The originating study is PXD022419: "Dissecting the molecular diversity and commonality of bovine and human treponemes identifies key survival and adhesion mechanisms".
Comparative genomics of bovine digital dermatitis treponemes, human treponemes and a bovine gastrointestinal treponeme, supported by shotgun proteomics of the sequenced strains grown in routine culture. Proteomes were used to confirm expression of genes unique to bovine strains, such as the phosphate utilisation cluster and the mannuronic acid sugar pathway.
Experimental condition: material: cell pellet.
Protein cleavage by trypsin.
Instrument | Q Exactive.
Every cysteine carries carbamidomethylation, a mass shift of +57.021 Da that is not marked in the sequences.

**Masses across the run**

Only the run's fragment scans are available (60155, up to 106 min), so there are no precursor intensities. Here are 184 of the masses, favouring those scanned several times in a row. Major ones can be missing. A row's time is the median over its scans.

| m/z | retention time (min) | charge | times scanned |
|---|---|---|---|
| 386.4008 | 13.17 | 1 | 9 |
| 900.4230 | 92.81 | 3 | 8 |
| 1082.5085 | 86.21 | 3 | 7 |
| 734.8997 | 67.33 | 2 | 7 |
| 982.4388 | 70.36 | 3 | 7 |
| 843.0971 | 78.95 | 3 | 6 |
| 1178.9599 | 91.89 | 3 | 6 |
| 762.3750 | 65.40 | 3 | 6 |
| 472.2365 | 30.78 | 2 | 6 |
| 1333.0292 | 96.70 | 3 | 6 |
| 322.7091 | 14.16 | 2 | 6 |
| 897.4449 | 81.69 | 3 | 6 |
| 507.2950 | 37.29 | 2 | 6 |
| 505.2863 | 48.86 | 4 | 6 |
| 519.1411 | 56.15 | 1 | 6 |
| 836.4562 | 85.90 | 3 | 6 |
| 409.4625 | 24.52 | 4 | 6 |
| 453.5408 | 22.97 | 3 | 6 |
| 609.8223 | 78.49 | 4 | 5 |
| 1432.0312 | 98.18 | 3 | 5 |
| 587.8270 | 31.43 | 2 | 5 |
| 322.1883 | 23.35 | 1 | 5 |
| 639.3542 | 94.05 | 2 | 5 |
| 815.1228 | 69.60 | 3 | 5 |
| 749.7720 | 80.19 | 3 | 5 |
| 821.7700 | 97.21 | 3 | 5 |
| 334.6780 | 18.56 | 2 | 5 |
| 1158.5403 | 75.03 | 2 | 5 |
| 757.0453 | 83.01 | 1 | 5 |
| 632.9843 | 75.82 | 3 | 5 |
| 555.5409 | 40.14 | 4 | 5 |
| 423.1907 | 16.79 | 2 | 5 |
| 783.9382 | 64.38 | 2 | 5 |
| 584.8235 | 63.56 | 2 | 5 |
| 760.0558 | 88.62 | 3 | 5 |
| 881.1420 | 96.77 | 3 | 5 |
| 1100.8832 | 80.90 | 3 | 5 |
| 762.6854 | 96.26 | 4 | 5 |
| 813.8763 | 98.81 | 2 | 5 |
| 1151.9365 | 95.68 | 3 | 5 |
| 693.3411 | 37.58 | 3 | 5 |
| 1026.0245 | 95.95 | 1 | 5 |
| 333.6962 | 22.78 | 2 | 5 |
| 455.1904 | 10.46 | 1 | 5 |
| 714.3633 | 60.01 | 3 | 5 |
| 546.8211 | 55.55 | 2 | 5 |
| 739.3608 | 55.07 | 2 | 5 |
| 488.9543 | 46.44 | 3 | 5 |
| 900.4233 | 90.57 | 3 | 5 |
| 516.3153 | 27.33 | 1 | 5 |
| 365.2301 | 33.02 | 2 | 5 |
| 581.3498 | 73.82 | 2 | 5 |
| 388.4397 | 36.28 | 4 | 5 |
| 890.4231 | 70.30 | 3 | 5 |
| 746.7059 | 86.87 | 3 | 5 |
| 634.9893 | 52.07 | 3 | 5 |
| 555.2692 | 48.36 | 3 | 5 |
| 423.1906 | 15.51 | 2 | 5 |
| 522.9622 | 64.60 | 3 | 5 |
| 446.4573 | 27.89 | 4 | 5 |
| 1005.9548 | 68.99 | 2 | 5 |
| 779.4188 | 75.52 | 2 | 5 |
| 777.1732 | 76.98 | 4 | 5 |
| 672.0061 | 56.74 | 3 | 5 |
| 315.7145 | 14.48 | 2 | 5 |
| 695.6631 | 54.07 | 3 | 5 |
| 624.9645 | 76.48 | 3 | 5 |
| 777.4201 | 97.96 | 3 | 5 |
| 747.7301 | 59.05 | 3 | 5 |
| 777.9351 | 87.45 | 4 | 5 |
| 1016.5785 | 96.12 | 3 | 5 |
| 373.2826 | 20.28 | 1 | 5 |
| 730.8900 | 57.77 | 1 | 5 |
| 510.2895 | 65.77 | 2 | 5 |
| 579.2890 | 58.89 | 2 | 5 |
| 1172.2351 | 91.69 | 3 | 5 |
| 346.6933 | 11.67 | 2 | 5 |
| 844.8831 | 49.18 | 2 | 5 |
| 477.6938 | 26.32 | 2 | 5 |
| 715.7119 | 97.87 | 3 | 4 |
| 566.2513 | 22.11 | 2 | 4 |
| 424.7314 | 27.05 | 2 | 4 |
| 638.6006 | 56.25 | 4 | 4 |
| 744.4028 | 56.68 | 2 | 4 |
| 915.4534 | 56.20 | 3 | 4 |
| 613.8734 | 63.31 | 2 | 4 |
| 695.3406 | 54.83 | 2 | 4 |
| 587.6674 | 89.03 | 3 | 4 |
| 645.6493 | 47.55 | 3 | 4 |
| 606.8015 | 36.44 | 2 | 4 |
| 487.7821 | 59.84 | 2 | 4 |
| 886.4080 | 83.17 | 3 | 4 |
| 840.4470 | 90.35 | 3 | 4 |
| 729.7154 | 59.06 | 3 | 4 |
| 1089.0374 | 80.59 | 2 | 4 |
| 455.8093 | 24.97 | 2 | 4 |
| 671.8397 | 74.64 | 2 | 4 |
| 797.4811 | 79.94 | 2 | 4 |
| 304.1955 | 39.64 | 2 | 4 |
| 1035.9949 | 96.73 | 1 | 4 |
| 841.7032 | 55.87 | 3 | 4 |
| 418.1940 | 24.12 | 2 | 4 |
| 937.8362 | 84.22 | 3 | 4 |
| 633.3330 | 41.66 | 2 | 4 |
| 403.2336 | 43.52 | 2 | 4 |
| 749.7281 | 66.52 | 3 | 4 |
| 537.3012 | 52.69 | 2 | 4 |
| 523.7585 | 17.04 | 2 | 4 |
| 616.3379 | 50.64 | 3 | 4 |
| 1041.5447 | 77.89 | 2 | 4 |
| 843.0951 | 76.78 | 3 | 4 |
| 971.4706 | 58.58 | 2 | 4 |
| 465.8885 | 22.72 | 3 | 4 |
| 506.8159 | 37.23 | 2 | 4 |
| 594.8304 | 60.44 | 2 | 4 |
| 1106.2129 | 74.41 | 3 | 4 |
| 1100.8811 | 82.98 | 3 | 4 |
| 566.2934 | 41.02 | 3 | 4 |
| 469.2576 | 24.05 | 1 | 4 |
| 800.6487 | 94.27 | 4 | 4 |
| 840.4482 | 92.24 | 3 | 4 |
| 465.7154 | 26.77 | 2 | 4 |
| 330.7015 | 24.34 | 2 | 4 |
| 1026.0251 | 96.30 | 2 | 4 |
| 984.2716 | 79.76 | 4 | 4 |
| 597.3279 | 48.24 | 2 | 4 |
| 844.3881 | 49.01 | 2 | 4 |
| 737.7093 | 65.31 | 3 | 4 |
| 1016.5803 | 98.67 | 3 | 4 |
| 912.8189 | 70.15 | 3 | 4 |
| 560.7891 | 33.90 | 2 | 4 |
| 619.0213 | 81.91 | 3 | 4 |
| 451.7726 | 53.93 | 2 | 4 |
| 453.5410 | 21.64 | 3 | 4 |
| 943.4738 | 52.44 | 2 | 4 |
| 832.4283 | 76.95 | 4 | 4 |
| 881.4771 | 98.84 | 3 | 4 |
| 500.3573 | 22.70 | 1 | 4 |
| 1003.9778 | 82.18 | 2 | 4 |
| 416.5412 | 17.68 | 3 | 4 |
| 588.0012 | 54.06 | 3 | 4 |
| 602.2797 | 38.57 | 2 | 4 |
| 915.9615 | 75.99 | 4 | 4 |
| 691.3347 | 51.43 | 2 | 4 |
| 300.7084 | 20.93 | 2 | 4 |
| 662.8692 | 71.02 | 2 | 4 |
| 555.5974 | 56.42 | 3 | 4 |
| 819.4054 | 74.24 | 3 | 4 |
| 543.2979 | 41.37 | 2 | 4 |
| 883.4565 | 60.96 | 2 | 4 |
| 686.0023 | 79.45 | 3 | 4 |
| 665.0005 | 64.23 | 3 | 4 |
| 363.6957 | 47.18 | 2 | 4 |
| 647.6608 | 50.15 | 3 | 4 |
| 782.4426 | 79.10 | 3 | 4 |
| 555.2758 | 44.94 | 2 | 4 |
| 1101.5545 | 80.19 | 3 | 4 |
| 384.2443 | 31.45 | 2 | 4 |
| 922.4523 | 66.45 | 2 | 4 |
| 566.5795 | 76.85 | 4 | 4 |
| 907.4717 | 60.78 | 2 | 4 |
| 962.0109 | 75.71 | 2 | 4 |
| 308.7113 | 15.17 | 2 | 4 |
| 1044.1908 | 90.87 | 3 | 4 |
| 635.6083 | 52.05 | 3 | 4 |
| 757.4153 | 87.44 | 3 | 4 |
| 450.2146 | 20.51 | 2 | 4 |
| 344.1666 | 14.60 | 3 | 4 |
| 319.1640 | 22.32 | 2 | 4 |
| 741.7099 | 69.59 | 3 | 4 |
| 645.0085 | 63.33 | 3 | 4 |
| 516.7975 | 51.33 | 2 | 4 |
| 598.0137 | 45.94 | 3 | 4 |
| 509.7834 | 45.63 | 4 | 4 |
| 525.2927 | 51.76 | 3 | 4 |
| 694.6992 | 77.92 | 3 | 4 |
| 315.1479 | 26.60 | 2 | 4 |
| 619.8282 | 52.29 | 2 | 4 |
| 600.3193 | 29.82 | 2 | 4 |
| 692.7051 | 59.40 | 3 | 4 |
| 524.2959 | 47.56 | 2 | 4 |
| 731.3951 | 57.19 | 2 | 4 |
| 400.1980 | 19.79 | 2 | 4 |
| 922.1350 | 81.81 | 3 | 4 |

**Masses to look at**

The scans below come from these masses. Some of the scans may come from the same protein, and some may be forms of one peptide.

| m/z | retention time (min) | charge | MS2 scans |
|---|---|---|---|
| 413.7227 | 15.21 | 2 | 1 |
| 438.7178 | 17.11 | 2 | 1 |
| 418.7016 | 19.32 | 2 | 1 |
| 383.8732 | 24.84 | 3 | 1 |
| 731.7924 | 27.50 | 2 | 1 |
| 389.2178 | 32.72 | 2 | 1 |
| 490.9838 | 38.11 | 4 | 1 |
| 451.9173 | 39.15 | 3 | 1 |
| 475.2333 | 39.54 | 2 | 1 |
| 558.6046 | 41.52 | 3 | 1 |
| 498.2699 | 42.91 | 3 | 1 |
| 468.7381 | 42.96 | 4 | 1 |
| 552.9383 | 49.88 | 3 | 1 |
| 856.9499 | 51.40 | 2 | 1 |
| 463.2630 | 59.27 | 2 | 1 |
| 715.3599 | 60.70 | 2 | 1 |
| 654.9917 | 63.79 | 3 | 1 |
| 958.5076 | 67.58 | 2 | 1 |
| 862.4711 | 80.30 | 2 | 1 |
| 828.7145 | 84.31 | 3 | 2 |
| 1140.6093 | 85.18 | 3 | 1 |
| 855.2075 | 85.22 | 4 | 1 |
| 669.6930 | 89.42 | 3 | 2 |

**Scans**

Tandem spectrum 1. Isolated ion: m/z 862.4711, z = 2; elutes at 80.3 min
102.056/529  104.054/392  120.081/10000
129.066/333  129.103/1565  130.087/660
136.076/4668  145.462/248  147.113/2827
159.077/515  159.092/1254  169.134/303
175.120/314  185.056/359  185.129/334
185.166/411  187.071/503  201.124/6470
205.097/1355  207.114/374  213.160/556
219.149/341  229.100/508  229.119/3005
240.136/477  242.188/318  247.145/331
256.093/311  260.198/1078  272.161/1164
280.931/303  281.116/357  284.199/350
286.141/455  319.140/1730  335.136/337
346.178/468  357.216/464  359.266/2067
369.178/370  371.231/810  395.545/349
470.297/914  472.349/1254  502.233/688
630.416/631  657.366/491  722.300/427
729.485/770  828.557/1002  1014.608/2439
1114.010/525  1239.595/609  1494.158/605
Ion assignments: immonium E = 102.06, immonium F = 120.08, y1-H2O = 129.10, y1-NH3 = 130.09, immonium Y = 136.08, y1 = 147.11, SA internal = 159.08, AI internal = 185.13, IV-CO internal = 185.17, GE internal = 187.07, a2 = 201.12, FG internal = 205.10, IV internal = 213.16, b2 = 229.12, y2-H2O = 242.19, y2 = 260.20, SAI internal = 272.16, AIV internal = 284.20, GEV internal = 286.14, FGN internal = 319.14, GNY internal = 335.14, VVSA internal = 357.22, y3 = 359.27, VSAI internal = 371.23, y9-H2O(2+) = 470.30, y4 = 472.35, y6 = 630.42, y7 = 729.49, y8 = 828.56, y10 = 1014.61
Shortlist:
1. DLFGNYGEVVSAIVIK | very strong, 99%
Source protein: RNA-binding protein (rbpD, A0A0B7GZV0, Treponema phagedenis)

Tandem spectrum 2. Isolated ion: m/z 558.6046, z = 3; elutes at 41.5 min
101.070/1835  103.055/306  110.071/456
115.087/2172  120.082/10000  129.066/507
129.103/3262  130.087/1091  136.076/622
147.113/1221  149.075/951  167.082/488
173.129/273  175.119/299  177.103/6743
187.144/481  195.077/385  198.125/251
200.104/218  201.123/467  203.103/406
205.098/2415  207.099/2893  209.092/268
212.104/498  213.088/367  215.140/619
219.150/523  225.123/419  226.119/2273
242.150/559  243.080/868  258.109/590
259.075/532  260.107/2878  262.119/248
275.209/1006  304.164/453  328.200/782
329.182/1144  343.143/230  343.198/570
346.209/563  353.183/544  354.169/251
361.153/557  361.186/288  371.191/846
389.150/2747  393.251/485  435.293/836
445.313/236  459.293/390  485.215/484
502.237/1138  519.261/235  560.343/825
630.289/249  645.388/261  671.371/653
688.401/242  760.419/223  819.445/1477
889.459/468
Ion assignments: immonium F = 120.08, y1-H2O = 129.10, y1-NH3 = 130.09, y1 = 147.11, a2 = 177.10, b2 = 205.10, AAV internal = 242.15, b3 = 262.12, y2 = 275.21, GFV internal = 304.16, EAAV internal = 371.19, y4 = 445.31, y6 = 645.39, y7 = 760.42, y8 = 889.46
Shortlist:
1. GFGFVEM(ox)EDEAAVKK isolated at M+1 | strong, 90%
Source protein: RNA-binding protein (rbpD, A0A0B7GZV0, Treponema phagedenis)

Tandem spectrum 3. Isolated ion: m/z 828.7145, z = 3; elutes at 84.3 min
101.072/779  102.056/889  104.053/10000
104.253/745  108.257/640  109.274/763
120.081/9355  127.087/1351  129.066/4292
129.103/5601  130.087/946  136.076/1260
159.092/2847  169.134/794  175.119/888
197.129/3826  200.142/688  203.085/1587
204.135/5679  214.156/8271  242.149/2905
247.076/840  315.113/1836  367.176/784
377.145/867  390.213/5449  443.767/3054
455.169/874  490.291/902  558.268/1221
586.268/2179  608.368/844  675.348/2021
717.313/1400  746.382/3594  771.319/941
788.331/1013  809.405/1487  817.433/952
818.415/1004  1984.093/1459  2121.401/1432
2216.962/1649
Ion assignments: a1 = 101.07, immonium E = 102.06, immonium M = 104.05, immonium F = 120.08, AG internal = 129.07, y1-H2O = 129.10, y1-NH3 = 130.09, immonium W = 159.09, MA internal = 203.09, y2 = 204.14, a2 = 214.16, b2 = 242.15, MD internal = 247.08, PGC internal = 315.11, DNF internal = 377.15, y3 = 390.21, PGCTGI internal = 586.27, y6 = 675.35, y7 = 746.38, b8-H2O = 809.41, y8 = 817.43
Shortlist:
1. QIPGCTGIMAMMDNFAAGEVWGK | strong, 90%
Source protein: Mannonate dehydratase (uxuA, A0A0B7H3E3, Treponema phagedenis)

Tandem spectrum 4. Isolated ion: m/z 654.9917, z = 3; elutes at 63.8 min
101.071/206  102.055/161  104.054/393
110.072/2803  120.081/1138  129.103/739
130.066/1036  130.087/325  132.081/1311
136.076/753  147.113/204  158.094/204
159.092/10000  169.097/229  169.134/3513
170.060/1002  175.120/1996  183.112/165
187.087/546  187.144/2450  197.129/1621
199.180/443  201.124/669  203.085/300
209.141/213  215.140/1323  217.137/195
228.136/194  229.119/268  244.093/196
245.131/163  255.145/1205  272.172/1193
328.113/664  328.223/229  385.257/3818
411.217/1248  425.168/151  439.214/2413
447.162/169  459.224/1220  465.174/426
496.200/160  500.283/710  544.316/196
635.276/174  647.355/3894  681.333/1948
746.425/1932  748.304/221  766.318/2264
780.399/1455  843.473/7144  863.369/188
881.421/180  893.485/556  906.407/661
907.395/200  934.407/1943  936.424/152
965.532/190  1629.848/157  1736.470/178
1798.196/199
Ion assignments: immonium M = 104.05, immonium H = 110.07, immonium F = 120.08, y1-NH3 = 158.09, immonium W = 159.09, PA internal = 169.10, PV-CO internal = 169.13, y1 = 175.12, PV internal = 197.13, DI-CO internal = 201.12, b2 = 203.09, DI internal = 229.12, y2-NH3 = 255.15, y2 = 272.17, PDD internal = 328.11, y3 = 385.26, a4 = 411.22, PDDP internal = 425.17, b4 = 439.21, PVFD internal = 459.22, HPDD internal = 465.17, y4 = 500.28, y5 = 647.36, y6 = 746.43, b7-H2O = 748.30, b7 = 766.32, y7 = 843.47, b8 = 863.37, b9 = 934.41
Shortlist:
1. MAVHPDDPAWPVFDIPR | very strong, 99%
Source protein: Mannonate dehydratase (uxuA, A0A0B7H3E3, Treponema phagedenis)
Apparently also in the isolation window: TIIIDGALNSAIVGQSAYR [z=3] - b2 = 215.14, b3 = 328.22, y6 = 681.33, y7 = 780.40, y8 = 893.49

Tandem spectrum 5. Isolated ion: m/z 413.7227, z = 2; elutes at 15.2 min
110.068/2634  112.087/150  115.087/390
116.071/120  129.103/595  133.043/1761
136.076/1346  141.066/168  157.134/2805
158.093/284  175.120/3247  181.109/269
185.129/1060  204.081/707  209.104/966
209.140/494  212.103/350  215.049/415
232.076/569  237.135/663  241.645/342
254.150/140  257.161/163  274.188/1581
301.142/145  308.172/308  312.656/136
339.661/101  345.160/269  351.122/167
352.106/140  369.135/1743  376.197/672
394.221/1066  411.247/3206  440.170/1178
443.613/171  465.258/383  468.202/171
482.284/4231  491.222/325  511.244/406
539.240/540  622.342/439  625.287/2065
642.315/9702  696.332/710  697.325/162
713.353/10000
Ion assignments: immonium R-NH3 = 112.09, immonium C(cam) = 133.04, a2 = 157.13, y1-NH3 = 158.09, y1 = 175.12, AH-CO internal = 181.11, b2 = 185.13, AC-CO internal = 204.08, AH internal = 209.10, HV-CO internal = 209.14, AC internal = 232.08, HV internal = 237.14, y4(2+) = 241.65, y2-NH3 = 257.16, y2 = 274.19, AHV internal = 308.17, b3 = 345.16, CAH internal = 369.14, y3-NH3 = 394.22, y3 = 411.25, ACAH internal = 440.17, y4-NH3 = 465.26, CAHV internal = 468.20, y4 = 482.28, y5-NH3 = 625.29, y5 = 642.32, y6-NH3 = 696.33, y6 = 713.35
Shortlist:
1. IACAHVR | very strong, 99%
Source protein: Mannonate dehydratase (uxuA, A0A0B7H3E3, Treponema phagedenis)

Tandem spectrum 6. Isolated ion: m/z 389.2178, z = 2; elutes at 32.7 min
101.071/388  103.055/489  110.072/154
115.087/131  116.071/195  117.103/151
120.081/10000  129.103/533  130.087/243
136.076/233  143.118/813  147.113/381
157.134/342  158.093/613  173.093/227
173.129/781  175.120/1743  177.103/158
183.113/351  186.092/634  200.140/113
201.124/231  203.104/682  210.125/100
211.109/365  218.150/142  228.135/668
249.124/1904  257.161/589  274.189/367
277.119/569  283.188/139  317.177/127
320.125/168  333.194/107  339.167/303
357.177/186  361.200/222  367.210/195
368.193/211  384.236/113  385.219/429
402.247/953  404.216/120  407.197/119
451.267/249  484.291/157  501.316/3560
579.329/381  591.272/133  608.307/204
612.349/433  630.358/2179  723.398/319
Ion assignments: nothing assigned
Shortlist: no reliable match

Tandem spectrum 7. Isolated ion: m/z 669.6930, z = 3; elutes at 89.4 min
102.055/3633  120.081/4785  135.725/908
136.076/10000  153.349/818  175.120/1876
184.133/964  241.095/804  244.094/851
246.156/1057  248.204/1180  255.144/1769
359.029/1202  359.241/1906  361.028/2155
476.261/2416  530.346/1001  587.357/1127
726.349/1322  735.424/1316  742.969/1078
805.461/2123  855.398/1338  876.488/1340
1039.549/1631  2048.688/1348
Ion assignments: immonium E = 102.06, immonium F = 120.08, immonium Y = 136.08, y1 = 175.12, b2 = 244.09, y2 = 246.16, y3 = 359.24, y5 = 587.36, y7 = 805.46, y8 = 876.49, y9 = 1039.55
Shortlist:
1. NELLNEAALYAAFLDIAR | strong, 90%
Source protein: Signal peptidase I (lepB, A0A0B7GS14, Treponema phagedenis)

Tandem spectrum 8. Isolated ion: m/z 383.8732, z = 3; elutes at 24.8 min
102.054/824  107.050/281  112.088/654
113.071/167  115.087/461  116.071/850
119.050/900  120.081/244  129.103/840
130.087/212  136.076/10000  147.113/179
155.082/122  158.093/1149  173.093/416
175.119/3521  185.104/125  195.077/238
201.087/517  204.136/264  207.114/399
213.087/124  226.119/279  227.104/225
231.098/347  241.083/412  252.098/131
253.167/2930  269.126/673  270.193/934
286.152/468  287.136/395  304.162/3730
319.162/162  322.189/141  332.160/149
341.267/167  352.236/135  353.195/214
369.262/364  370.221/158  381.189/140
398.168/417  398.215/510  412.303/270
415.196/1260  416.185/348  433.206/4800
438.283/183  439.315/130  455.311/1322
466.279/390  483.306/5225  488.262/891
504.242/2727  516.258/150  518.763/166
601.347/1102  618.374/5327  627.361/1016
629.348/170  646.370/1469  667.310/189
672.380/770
Ion assignments: immonium E = 102.05, immonium R-NH3 = 112.09, immonium Y = 136.08, y1-NH3 = 158.09, AE-CO internal = 173.09, y1 = 175.12, AE internal = 201.09, b2-NH3 = 253.17, b2 = 270.19, y2-H2O = 286.15, y2-NH3 = 287.14, y2 = 304.16, a3 = 341.27, b3-NH3 = 352.24, b3 = 369.26, RVN internal = 370.22, y3-H2O = 415.20, y3 = 433.21, a4 = 455.31, b4-NH3 = 466.28, b4 = 483.31, y4 = 504.24, y8(2+) = 518.76, a5 = 618.37, b5-NH3 = 629.35, b5 = 646.37, y5 = 667.31
Shortlist:
1. IRVNYAEER | very strong, 99%
Source protein: RNA-binding protein (rbpD, A0A0B7GZV0, Treponema phagedenis)

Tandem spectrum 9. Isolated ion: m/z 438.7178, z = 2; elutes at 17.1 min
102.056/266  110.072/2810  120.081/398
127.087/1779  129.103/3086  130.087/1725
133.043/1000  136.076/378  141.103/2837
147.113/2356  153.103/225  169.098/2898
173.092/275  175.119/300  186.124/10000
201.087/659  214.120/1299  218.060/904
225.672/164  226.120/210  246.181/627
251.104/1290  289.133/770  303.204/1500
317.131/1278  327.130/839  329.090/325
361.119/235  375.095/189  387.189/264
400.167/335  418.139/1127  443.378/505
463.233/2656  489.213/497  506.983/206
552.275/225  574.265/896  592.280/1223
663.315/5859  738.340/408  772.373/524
Ion assignments: immonium E = 102.06, y1-H2O = 129.10, y1-NH3 = 130.09, immonium C(cam) = 133.04, y1 = 147.11, AE-CO internal = 173.09, a2 = 186.12, AE internal = 201.09, b2 = 214.12, CG internal = 218.06, y2 = 246.18, y3 = 303.20, CGV internal = 317.13, AEC internal = 361.12, AECG internal = 418.14, y4 = 463.23, y5-H2O = 574.27, y5 = 592.28, y6 = 663.32
Shortlist:
1. NVAECGVK | very strong, 99%
Source protein: Mannonate dehydratase (uxuA, A0A0B7H3E3, Treponema phagedenis)

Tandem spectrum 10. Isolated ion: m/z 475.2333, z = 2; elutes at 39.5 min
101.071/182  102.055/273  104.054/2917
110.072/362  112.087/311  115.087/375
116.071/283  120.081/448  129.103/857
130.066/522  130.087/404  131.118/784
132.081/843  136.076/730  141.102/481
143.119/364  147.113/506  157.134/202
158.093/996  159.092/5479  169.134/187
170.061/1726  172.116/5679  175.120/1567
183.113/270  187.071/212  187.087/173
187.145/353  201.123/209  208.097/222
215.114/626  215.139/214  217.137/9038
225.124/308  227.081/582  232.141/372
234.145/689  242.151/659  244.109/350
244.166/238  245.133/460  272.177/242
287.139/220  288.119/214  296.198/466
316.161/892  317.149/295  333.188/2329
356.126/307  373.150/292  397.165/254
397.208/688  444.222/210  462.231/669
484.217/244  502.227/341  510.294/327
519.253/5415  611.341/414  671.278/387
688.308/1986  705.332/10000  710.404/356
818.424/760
Ion assignments: immonium E = 102.06, immonium M = 104.05, immonium R-NH3 = 112.09, y1-NH3 = 158.09, immonium W = 159.09, y1 = 175.12, GE internal = 187.07, y2-NH3 = 215.11, a2 = 217.14, y2 = 232.14, WG internal = 244.11, b2 = 245.13, GET internal = 288.12, y3-NH3 = 316.16, y3 = 333.19, WGE internal = 373.15, y4-H2O = 444.22, y4 = 462.23, y5-NH3 = 502.23, y5 = 519.25, y6-NH3 = 688.31, y6 = 705.33, y7 = 818.42
Shortlist:
1. MIWGETGR | very strong, 99%
Source protein: Mannonate dehydratase (uxuA, A0A0B7H3E3, Treponema phagedenis)

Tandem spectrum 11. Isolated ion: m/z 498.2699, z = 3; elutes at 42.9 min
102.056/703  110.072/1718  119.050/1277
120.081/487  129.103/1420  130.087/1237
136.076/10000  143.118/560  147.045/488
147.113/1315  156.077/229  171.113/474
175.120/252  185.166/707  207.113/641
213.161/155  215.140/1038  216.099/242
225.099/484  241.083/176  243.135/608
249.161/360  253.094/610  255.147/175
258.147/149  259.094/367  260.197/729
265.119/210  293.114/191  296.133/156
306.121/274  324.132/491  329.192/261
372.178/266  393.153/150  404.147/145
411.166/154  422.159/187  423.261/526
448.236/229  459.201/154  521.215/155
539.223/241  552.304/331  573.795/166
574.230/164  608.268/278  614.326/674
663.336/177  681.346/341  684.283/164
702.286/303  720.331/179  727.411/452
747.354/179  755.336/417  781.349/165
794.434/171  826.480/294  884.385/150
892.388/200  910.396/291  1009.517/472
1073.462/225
Ion assignments: immonium E = 102.06, y1-H2O = 129.10, y1-NH3 = 130.09, immonium Y = 136.08, y1 = 147.11, a2 = 185.17, b2 = 213.16, y2-H2O = 258.15, y5-H2O = 614.33, y6 = 747.35
Shortlist:
1. VLEIYKDINEEK | strong, 90%
Source protein: Mannonate dehydratase (uxuA, A0A0B7H3E3, Treponema phagedenis)
Apparently also in the isolation window: YADHSQLEEYLK [z=3] - y2 = 260.20, y3 = 423.26, y4 = 552.30, b5 = 574.23, y5 = 681.35, b6 = 702.29, y6 = 794.43, y8 = 1009.52

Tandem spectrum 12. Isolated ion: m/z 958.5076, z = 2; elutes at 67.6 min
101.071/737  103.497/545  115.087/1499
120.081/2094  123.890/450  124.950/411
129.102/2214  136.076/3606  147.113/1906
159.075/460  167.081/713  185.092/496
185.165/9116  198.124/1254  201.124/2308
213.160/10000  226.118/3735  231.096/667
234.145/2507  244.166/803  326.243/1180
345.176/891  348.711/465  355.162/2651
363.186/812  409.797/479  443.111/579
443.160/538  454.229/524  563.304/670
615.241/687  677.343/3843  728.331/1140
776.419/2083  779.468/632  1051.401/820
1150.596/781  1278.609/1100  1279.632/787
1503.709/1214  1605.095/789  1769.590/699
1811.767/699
Ion assignments: immonium Q = 101.07, y1-H2O = 129.10, y1 = 147.11, SP-H2O internal = 167.08, SP internal = 185.09, a2 = 185.17, PQ-CO internal = 198.12, LS internal = 201.12, b2 = 213.16, PQ internal = 226.12, y2 = 234.15, b3 = 326.24, y3-H2O = 345.18, PQE internal = 355.16, y3 = 363.19, y5 = 563.30, PQEME internal = 615.24, y6 = 677.34, PQEMEL internal = 728.33, y7 = 776.42, y11 = 1278.61
Shortlist:
1. IVLSPQEMELVNSIESK | very strong, 99%
Source protein: Signal peptidase I (lepB, A0A0B7GS14, Treponema phagedenis)

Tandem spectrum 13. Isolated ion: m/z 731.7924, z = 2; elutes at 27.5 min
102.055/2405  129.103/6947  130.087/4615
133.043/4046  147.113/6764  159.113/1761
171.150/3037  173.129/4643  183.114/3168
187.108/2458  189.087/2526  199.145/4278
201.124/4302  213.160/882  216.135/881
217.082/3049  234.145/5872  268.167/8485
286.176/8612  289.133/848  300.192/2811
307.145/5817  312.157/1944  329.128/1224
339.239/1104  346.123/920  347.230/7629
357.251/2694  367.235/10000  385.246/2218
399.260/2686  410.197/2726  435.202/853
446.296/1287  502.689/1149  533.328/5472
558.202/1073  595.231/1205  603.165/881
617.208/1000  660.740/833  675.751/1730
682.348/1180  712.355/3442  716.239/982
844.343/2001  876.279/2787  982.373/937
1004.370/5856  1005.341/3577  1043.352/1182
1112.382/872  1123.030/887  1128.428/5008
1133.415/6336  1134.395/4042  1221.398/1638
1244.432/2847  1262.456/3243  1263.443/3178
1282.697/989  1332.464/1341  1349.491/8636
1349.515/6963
Ion assignments: nothing assigned
Shortlist: unassigned

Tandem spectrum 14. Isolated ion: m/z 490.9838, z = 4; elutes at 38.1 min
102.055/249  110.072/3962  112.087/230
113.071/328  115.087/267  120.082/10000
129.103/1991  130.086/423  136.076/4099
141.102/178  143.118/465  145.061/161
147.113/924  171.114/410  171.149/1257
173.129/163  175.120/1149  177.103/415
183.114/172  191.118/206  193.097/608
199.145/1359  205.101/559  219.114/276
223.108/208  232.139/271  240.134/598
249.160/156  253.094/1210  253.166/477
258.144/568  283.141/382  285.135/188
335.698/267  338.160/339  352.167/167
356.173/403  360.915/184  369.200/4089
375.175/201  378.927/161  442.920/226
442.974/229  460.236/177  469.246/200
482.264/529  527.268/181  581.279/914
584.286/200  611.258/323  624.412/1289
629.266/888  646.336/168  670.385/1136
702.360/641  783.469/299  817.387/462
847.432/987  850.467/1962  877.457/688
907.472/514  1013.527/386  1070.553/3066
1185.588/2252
Ion assignments: immonium H = 110.07, immonium R-NH3 = 112.09, immonium F = 120.08, immonium Y = 136.08, y1 = 175.12, a2 = 191.12, b2 = 219.11, y2 = 232.14, HD internal = 253.09, FH internal = 285.14, b3-H2O = 338.16, b3 = 356.17, y3 = 369.20, y9-NH3(2+) = 527.27, y5 = 581.28, y10-H2O(2+) = 584.29, b6-H2O = 611.26, b6 = 629.27, y7 = 850.47, y8 = 1013.53, y9 = 1070.55, y10 = 1185.59
Shortlist:
1. AFHDTGFDGYIRPDHGR | very strong, 99%
Source protein: Mannonate dehydratase (uxuA, A0A0B7H3E3, Treponema phagedenis)

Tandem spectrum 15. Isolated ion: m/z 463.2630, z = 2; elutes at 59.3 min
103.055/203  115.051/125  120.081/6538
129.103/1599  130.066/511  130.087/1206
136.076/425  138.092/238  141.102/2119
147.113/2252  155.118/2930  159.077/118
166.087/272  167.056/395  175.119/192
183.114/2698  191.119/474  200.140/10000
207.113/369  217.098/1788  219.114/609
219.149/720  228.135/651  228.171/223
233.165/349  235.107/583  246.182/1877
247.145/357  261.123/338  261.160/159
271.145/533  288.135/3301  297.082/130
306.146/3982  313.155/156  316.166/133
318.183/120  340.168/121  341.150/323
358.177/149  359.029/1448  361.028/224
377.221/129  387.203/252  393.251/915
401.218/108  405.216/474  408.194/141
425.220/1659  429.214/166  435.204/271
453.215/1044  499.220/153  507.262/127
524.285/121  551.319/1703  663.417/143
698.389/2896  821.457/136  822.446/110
Ion assignments: immonium F = 120.08, y1-H2O = 129.10, y1-NH3 = 130.09, y1 = 147.11, SA internal = 159.08, AF-CO internal = 191.12, a2 = 200.14, FS-CO internal = 207.11, FS-H2O internal = 217.10, AF internal = 219.11, FV-CO internal = 219.15, b2 = 228.14, y2-H2O = 228.17, IF-CO internal = 233.17, FS internal = 235.11, y2 = 246.18, FV internal = 247.15, IF internal = 261.16, FSA-H2O internal = 288.14, FSA internal = 306.15, AFV internal = 318.18, b3-NH3 = 358.18, y3 = 393.25, SAFV internal = 405.22, FSAF internal = 453.22, y5 = 551.32, y6 = 698.39
Shortlist:
1. NIFSAFVK | very strong, 99%
Source protein: Mannonate dehydratase (uxuA, A0A0B7H3E3, Treponema phagedenis)

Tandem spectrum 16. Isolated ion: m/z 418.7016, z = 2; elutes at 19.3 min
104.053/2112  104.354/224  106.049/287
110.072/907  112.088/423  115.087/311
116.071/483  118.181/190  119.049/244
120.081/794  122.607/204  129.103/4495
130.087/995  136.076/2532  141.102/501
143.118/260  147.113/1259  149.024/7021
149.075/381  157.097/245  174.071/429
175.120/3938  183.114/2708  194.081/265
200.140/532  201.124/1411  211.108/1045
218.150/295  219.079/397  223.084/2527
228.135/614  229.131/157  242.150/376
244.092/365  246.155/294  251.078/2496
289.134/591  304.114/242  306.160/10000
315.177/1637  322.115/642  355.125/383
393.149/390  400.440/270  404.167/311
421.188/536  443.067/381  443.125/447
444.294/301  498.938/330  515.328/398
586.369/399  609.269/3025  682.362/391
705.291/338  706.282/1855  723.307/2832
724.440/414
Ion assignments: immonium M = 104.05, immonium R-NH3 = 112.09, y1 = 175.12, a2 = 200.14, b2-NH3 = 211.11, b2 = 228.14, y2-NH3 = 289.13, STD internal = 304.11, y2 = 306.16, y3 = 421.19, y5 = 609.27, y6-NH3 = 706.28, y6 = 723.31
Shortlist:
1. LNSTDMR | very strong, 98%
Source protein: Signal peptidase I (lepB, A0A0B7GS14, Treponema phagedenis)

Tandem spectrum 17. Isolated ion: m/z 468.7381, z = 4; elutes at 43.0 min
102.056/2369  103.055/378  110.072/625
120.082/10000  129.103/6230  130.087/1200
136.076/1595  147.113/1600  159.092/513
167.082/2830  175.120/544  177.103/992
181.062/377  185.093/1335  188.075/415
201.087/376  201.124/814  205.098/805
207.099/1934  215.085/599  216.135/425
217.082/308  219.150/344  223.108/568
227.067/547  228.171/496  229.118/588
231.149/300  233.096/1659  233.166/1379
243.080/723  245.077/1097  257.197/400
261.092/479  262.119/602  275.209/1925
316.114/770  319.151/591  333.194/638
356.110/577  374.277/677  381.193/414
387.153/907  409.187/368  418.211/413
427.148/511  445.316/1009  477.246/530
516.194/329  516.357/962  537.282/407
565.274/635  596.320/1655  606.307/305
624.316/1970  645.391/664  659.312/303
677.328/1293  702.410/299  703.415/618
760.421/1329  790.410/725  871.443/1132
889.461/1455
Ion assignments: immonium E = 102.06, immonium F = 120.08, y1-H2O = 129.10, y1-NH3 = 130.09, y1 = 147.11, b2 = 216.14, y2-H2O = 257.20, GFG internal = 262.12, y2 = 275.21, DEA internal = 316.11, KGF internal = 333.19, y3 = 374.28, DEAA internal = 387.15, GFGF internal = 409.19, y4 = 445.32, b5 = 477.25, y5 = 516.36, a6 = 596.32, b6-H2O = 606.31, b6 = 624.32, y6 = 645.39, y7 = 760.42, y8-H2O = 871.44, y8 = 889.46
Shortlist:
1. SKGFGFVEMEDEAAVKK | very strong, 99%
Source protein: RNA-binding protein (rbpD, A0A0B7GZV0, Treponema phagedenis)

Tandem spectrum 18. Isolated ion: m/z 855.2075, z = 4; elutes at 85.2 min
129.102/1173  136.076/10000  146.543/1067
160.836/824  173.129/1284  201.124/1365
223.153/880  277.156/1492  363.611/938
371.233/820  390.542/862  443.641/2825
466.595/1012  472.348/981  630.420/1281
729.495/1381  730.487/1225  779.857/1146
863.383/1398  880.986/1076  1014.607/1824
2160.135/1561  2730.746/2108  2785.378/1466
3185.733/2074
Relative to scan 1, this peptide measures about 1693.87 Da heavier. Recurring here: scan 1's y4, y6, y7 and y10.
Ion assignments: y1-H2O = 129.10, immonium Y = 136.08, b2 = 277.16, VSAI internal = 371.23, y4 = 472.35, y6 = 630.42, y7 = 729.50, y10 = 1014.61
Shortlist:
1. IYVGNLNYATTGEGLKDLFGNYGEVVSAIVIK | weak, 60%
Source protein: RNA-binding protein (rbpD, A0A0B7GZV0, Treponema phagedenis), if the peptide is right

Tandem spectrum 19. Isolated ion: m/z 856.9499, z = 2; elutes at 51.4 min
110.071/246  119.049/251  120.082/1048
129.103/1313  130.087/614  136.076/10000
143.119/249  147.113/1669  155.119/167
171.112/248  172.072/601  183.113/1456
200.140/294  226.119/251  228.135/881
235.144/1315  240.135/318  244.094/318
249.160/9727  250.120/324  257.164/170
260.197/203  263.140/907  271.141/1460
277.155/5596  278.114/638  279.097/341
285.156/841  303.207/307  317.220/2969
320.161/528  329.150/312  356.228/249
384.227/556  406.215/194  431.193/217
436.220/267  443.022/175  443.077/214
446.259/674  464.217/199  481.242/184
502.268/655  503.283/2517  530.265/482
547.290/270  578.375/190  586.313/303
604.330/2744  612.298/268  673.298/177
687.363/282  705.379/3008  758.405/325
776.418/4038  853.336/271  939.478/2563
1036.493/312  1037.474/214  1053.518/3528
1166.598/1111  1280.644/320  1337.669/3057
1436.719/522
Ion assignments: y1-H2O = 129.10, y1-NH3 = 130.09, immonium Y = 136.08, GL-CO internal = 143.12, y1 = 147.11, GL internal = 171.11, GN internal = 172.07, NL-CO internal = 200.14, NL internal = 228.14, YV-CO internal = 235.14, GEG internal = 244.09, a2 = 249.16, NY-CO internal = 250.12, y2 = 260.20, YV internal = 263.14, VGN internal = 271.14, b2 = 277.16, NY internal = 278.11, GNL internal = 285.16, y3 = 317.22, YVG internal = 320.16, VGNL internal = 384.23, y4 = 446.26, y5 = 503.28, b5-NH3 = 530.27, b5 = 547.29, y6-H2O = 586.31, y6 = 604.33, y7-H2O = 687.36, y7 = 705.38, y8-H2O = 758.41, y8 = 776.42, y9 = 939.48, y10-NH3 = 1036.49, y10 = 1053.52, y11 = 1166.60, y12 = 1280.64, y13 = 1337.67, y14 = 1436.72
Shortlist:
1. IYVGNLNYATTGEGLK | very strong, 99%
Source protein: RNA-binding protein (rbpD, A0A0B7GZV0, Treponema phagedenis)

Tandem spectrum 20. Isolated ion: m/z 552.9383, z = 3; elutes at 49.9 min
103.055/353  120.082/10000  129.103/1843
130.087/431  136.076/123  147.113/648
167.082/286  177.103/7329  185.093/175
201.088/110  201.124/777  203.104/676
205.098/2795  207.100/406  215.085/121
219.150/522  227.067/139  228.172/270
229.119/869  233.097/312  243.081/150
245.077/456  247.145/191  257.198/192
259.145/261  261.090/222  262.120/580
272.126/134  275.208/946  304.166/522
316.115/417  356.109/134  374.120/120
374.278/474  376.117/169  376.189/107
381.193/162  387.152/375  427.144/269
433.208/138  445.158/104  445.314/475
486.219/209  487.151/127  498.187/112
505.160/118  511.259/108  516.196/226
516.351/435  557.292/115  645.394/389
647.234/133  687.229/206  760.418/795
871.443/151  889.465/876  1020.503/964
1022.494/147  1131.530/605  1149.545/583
Compared with scan 17, this peptide measures about 215.13 Da lighter. Shared peaks include scan 17's y1, y2, y3, y4, y5, y6, y7 and y8. Moved by the same mass: scan 17's b5 to 262.12 (b3 here).
Ion assignments: immonium F = 120.08, y1-H2O = 129.10, y1-NH3 = 130.09, y1 = 147.11, a2 = 177.10, EA internal = 201.09, VE-CO internal = 201.12, b2 = 205.10, FV-CO internal = 219.15, ED-H2O internal = 227.07, VK internal = 228.17, VE internal = 229.12, EM-CO internal = 233.10, EM-H2O internal = 243.08, ED internal = 245.08, FV internal = 247.15, y2-H2O = 257.20, EM internal = 261.09, b3 = 262.12, EAA internal = 272.13, y2 = 275.21, GFV internal = 304.17, DEA internal = 316.12, EDE-H2O internal = 356.11, EDE internal = 374.12, y3 = 374.28, MED internal = 376.12, FVE internal = 376.19, DEAA internal = 387.15, GFVE internal = 433.21, EDEA internal = 445.16, y4 = 445.31, EMED internal = 505.16, y5 = 516.35, y6 = 645.39, y7 = 760.42, y8 = 889.47, y9 = 1020.50, y10-H2O = 1131.53, y10 = 1149.55
Shortlist:
1. GFGFVEMEDEAAVKK | very strong, 99%
Source protein: RNA-binding protein (rbpD, A0A0B7GZV0, Treponema phagedenis)

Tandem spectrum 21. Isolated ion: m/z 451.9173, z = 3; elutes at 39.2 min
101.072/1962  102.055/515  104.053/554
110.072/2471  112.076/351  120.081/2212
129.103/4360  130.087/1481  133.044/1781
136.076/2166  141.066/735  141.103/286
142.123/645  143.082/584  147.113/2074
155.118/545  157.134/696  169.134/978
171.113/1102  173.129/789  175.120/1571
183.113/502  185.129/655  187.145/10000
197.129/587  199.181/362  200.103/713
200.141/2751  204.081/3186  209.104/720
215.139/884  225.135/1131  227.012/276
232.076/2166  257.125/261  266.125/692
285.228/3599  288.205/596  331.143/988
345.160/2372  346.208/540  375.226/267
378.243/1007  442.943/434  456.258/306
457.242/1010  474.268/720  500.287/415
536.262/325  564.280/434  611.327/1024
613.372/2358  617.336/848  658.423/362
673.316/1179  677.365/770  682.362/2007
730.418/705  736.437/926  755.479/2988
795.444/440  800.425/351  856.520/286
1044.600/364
Ion assignments: immonium Q = 101.07, immonium H = 110.07, y1-H2O = 129.10, y1-NH3 = 130.09, immonium C(cam) = 133.04, y1 = 147.11, a2 = 187.15, b2-H2O = 197.13, AGA internal = 200.10, y2-H2O = 200.14, b2 = 215.14, QAG internal = 257.13, LCA internal = 345.16, y4 = 346.21, y5-NH3 = 457.24, y5 = 474.27, y6 = 611.33, parent(2+) = 677.37, y7 = 682.36, y8 = 795.44
Shortlist:
1. TLCALIAHQAGAK | very strong, 99%
Source protein: Alpha/beta hydrolase (FUT82_04510, A0A0B7GWL1, Treponema phagedenis)

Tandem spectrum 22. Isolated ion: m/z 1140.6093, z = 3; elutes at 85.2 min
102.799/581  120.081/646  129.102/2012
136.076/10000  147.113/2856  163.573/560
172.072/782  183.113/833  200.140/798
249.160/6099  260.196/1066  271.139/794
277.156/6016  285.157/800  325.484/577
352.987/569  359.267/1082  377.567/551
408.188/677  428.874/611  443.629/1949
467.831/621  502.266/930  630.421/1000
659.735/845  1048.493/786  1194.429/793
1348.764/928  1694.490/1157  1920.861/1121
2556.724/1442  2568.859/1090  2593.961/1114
Ion assignments: immonium F = 120.08, y1-H2O = 129.10, immonium Y = 136.08, y1 = 147.11, GN internal = 172.07, a2 = 249.16, y2 = 260.20, VGN internal = 271.14, b2 = 277.16, GNL internal = 285.16, y3 = 359.27, y6 = 630.42, y13 = 1348.76
Shortlist:
1. IYVGNLNYATTGEGLKDLFGNYGEVVSAIVIK isolated at M+2 | weak, 60%
Source protein: RNA-binding protein (rbpD, A0A0B7GZV0, Treponema phagedenis), if the peptide is right

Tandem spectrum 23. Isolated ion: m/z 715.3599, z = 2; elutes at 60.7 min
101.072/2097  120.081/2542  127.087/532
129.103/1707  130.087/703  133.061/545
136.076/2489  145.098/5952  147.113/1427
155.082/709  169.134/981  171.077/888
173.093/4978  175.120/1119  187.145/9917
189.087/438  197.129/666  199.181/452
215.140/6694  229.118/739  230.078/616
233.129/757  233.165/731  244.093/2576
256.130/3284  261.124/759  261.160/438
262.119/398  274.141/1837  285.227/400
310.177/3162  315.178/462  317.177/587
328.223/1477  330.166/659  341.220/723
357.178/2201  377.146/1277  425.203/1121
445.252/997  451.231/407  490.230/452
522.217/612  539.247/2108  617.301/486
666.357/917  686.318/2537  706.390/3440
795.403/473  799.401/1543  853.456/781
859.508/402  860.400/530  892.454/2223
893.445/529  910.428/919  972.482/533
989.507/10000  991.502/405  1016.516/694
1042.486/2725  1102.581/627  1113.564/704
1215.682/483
Ion assignments: immonium F = 120.08, immonium Y = 136.08, b2-H2O = 171.08, y1 = 175.12, b2 = 189.09, y6 = 706.39, y7 = 853.46, y8 = 1016.52, y9 = 1113.56
Shortlist:
1. TSAGPYFPLSSFR | strong, 90%
Source protein: Signal peptidase I (lepB, A0A0B7GS14, Treponema phagedenis)
Apparently also in the isolation window: TATIDQLFNDYK [z=2] - y1 = 147.11, b2 = 173.09, b3 = 274.14, y2 = 310.18, y3 = 425.20, y4 = 539.25, y5 = 686.32, y6 = 799.40, y8 = 1042.49

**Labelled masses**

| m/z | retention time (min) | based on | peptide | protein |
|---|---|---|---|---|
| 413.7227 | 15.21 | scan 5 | IACAHVR | uxuA |
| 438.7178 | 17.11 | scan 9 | NVAECGVK | uxuA |
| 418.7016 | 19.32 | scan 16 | LNSTDMR | lepB |
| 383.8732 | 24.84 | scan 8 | IRVNYAEER | rbpD |
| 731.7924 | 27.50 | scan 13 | not assigned | - |
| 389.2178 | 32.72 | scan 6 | not assigned | - |
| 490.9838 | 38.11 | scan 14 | AFHDTGFDGYIRPDHGR | uxuA |
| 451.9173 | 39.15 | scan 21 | TLCALIAHQAGAK | Alpha/beta hydrolase (A0A0B7GWL1) |
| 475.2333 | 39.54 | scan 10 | MIWGETGR | uxuA |
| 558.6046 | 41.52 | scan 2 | GFGFVEM(ox)EDEAAVKK isolated at M+1 | rbpD |
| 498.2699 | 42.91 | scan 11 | VLEIYKDINEEK | uxuA |
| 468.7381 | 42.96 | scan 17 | SKGFGFVEMEDEAAVKK | rbpD |
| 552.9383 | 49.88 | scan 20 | GFGFVEMEDEAAVKK | rbpD |
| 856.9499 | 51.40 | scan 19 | IYVGNLNYATTGEGLK | rbpD |
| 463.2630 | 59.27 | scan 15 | NIFSAFVK | uxuA |
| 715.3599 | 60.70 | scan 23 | TSAGPYFPLSSFR | lepB |
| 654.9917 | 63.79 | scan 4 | MAVHPDDPAWPVFDIPR | uxuA |
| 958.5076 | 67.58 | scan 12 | IVLSPQEMELVNSIESK | lepB |
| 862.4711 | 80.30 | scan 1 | DLFGNYGEVVSAIVIK | rbpD |
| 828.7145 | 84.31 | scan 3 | QIPGCTGIMAMMDNFAAGEVWGK | uxuA |
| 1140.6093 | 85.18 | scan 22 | IYVGNLNYATTGEGLKDLFGNYGEVVSAIVIK isolated at M+2 (uncertain) | rbpD, if the peptide is right |
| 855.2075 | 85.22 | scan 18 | IYVGNLNYATTGEGLKDLFGNYGEVVSAIVIK (uncertain) | rbpD, if the peptide is right |
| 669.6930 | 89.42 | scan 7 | NELLNEAALYAAFLDIAR | lepB |

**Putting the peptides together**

- Scans 1, 2, 8, 17, 19 and 20: 5 peptides of RNA-binding protein (rbpD, A0A0B7GZV0, Treponema phagedenis). These scans cover residues 5-36, 43-59 and 74-82 of its 88 residues. Scans 18 and 22 may belong here too.
- Scans 3, 4, 5, 9, 10, 11, 14 and 15: 8 peptides of Mannonate dehydratase (uxuA, A0A0B7H3E3, Treponema phagedenis). These scans cover residues 21-51, 92-99, 169-180, 203-219, 269-275 and 305-329 of its 355 residues.
- Scans 7, 12, 16 and 23: 4 peptides of Signal peptidase I (lepB, A0A0B7GS14, Treponema phagedenis). These scans cover residues 184-196, 313-329, 459-476 and 504-510 of its 562 residues.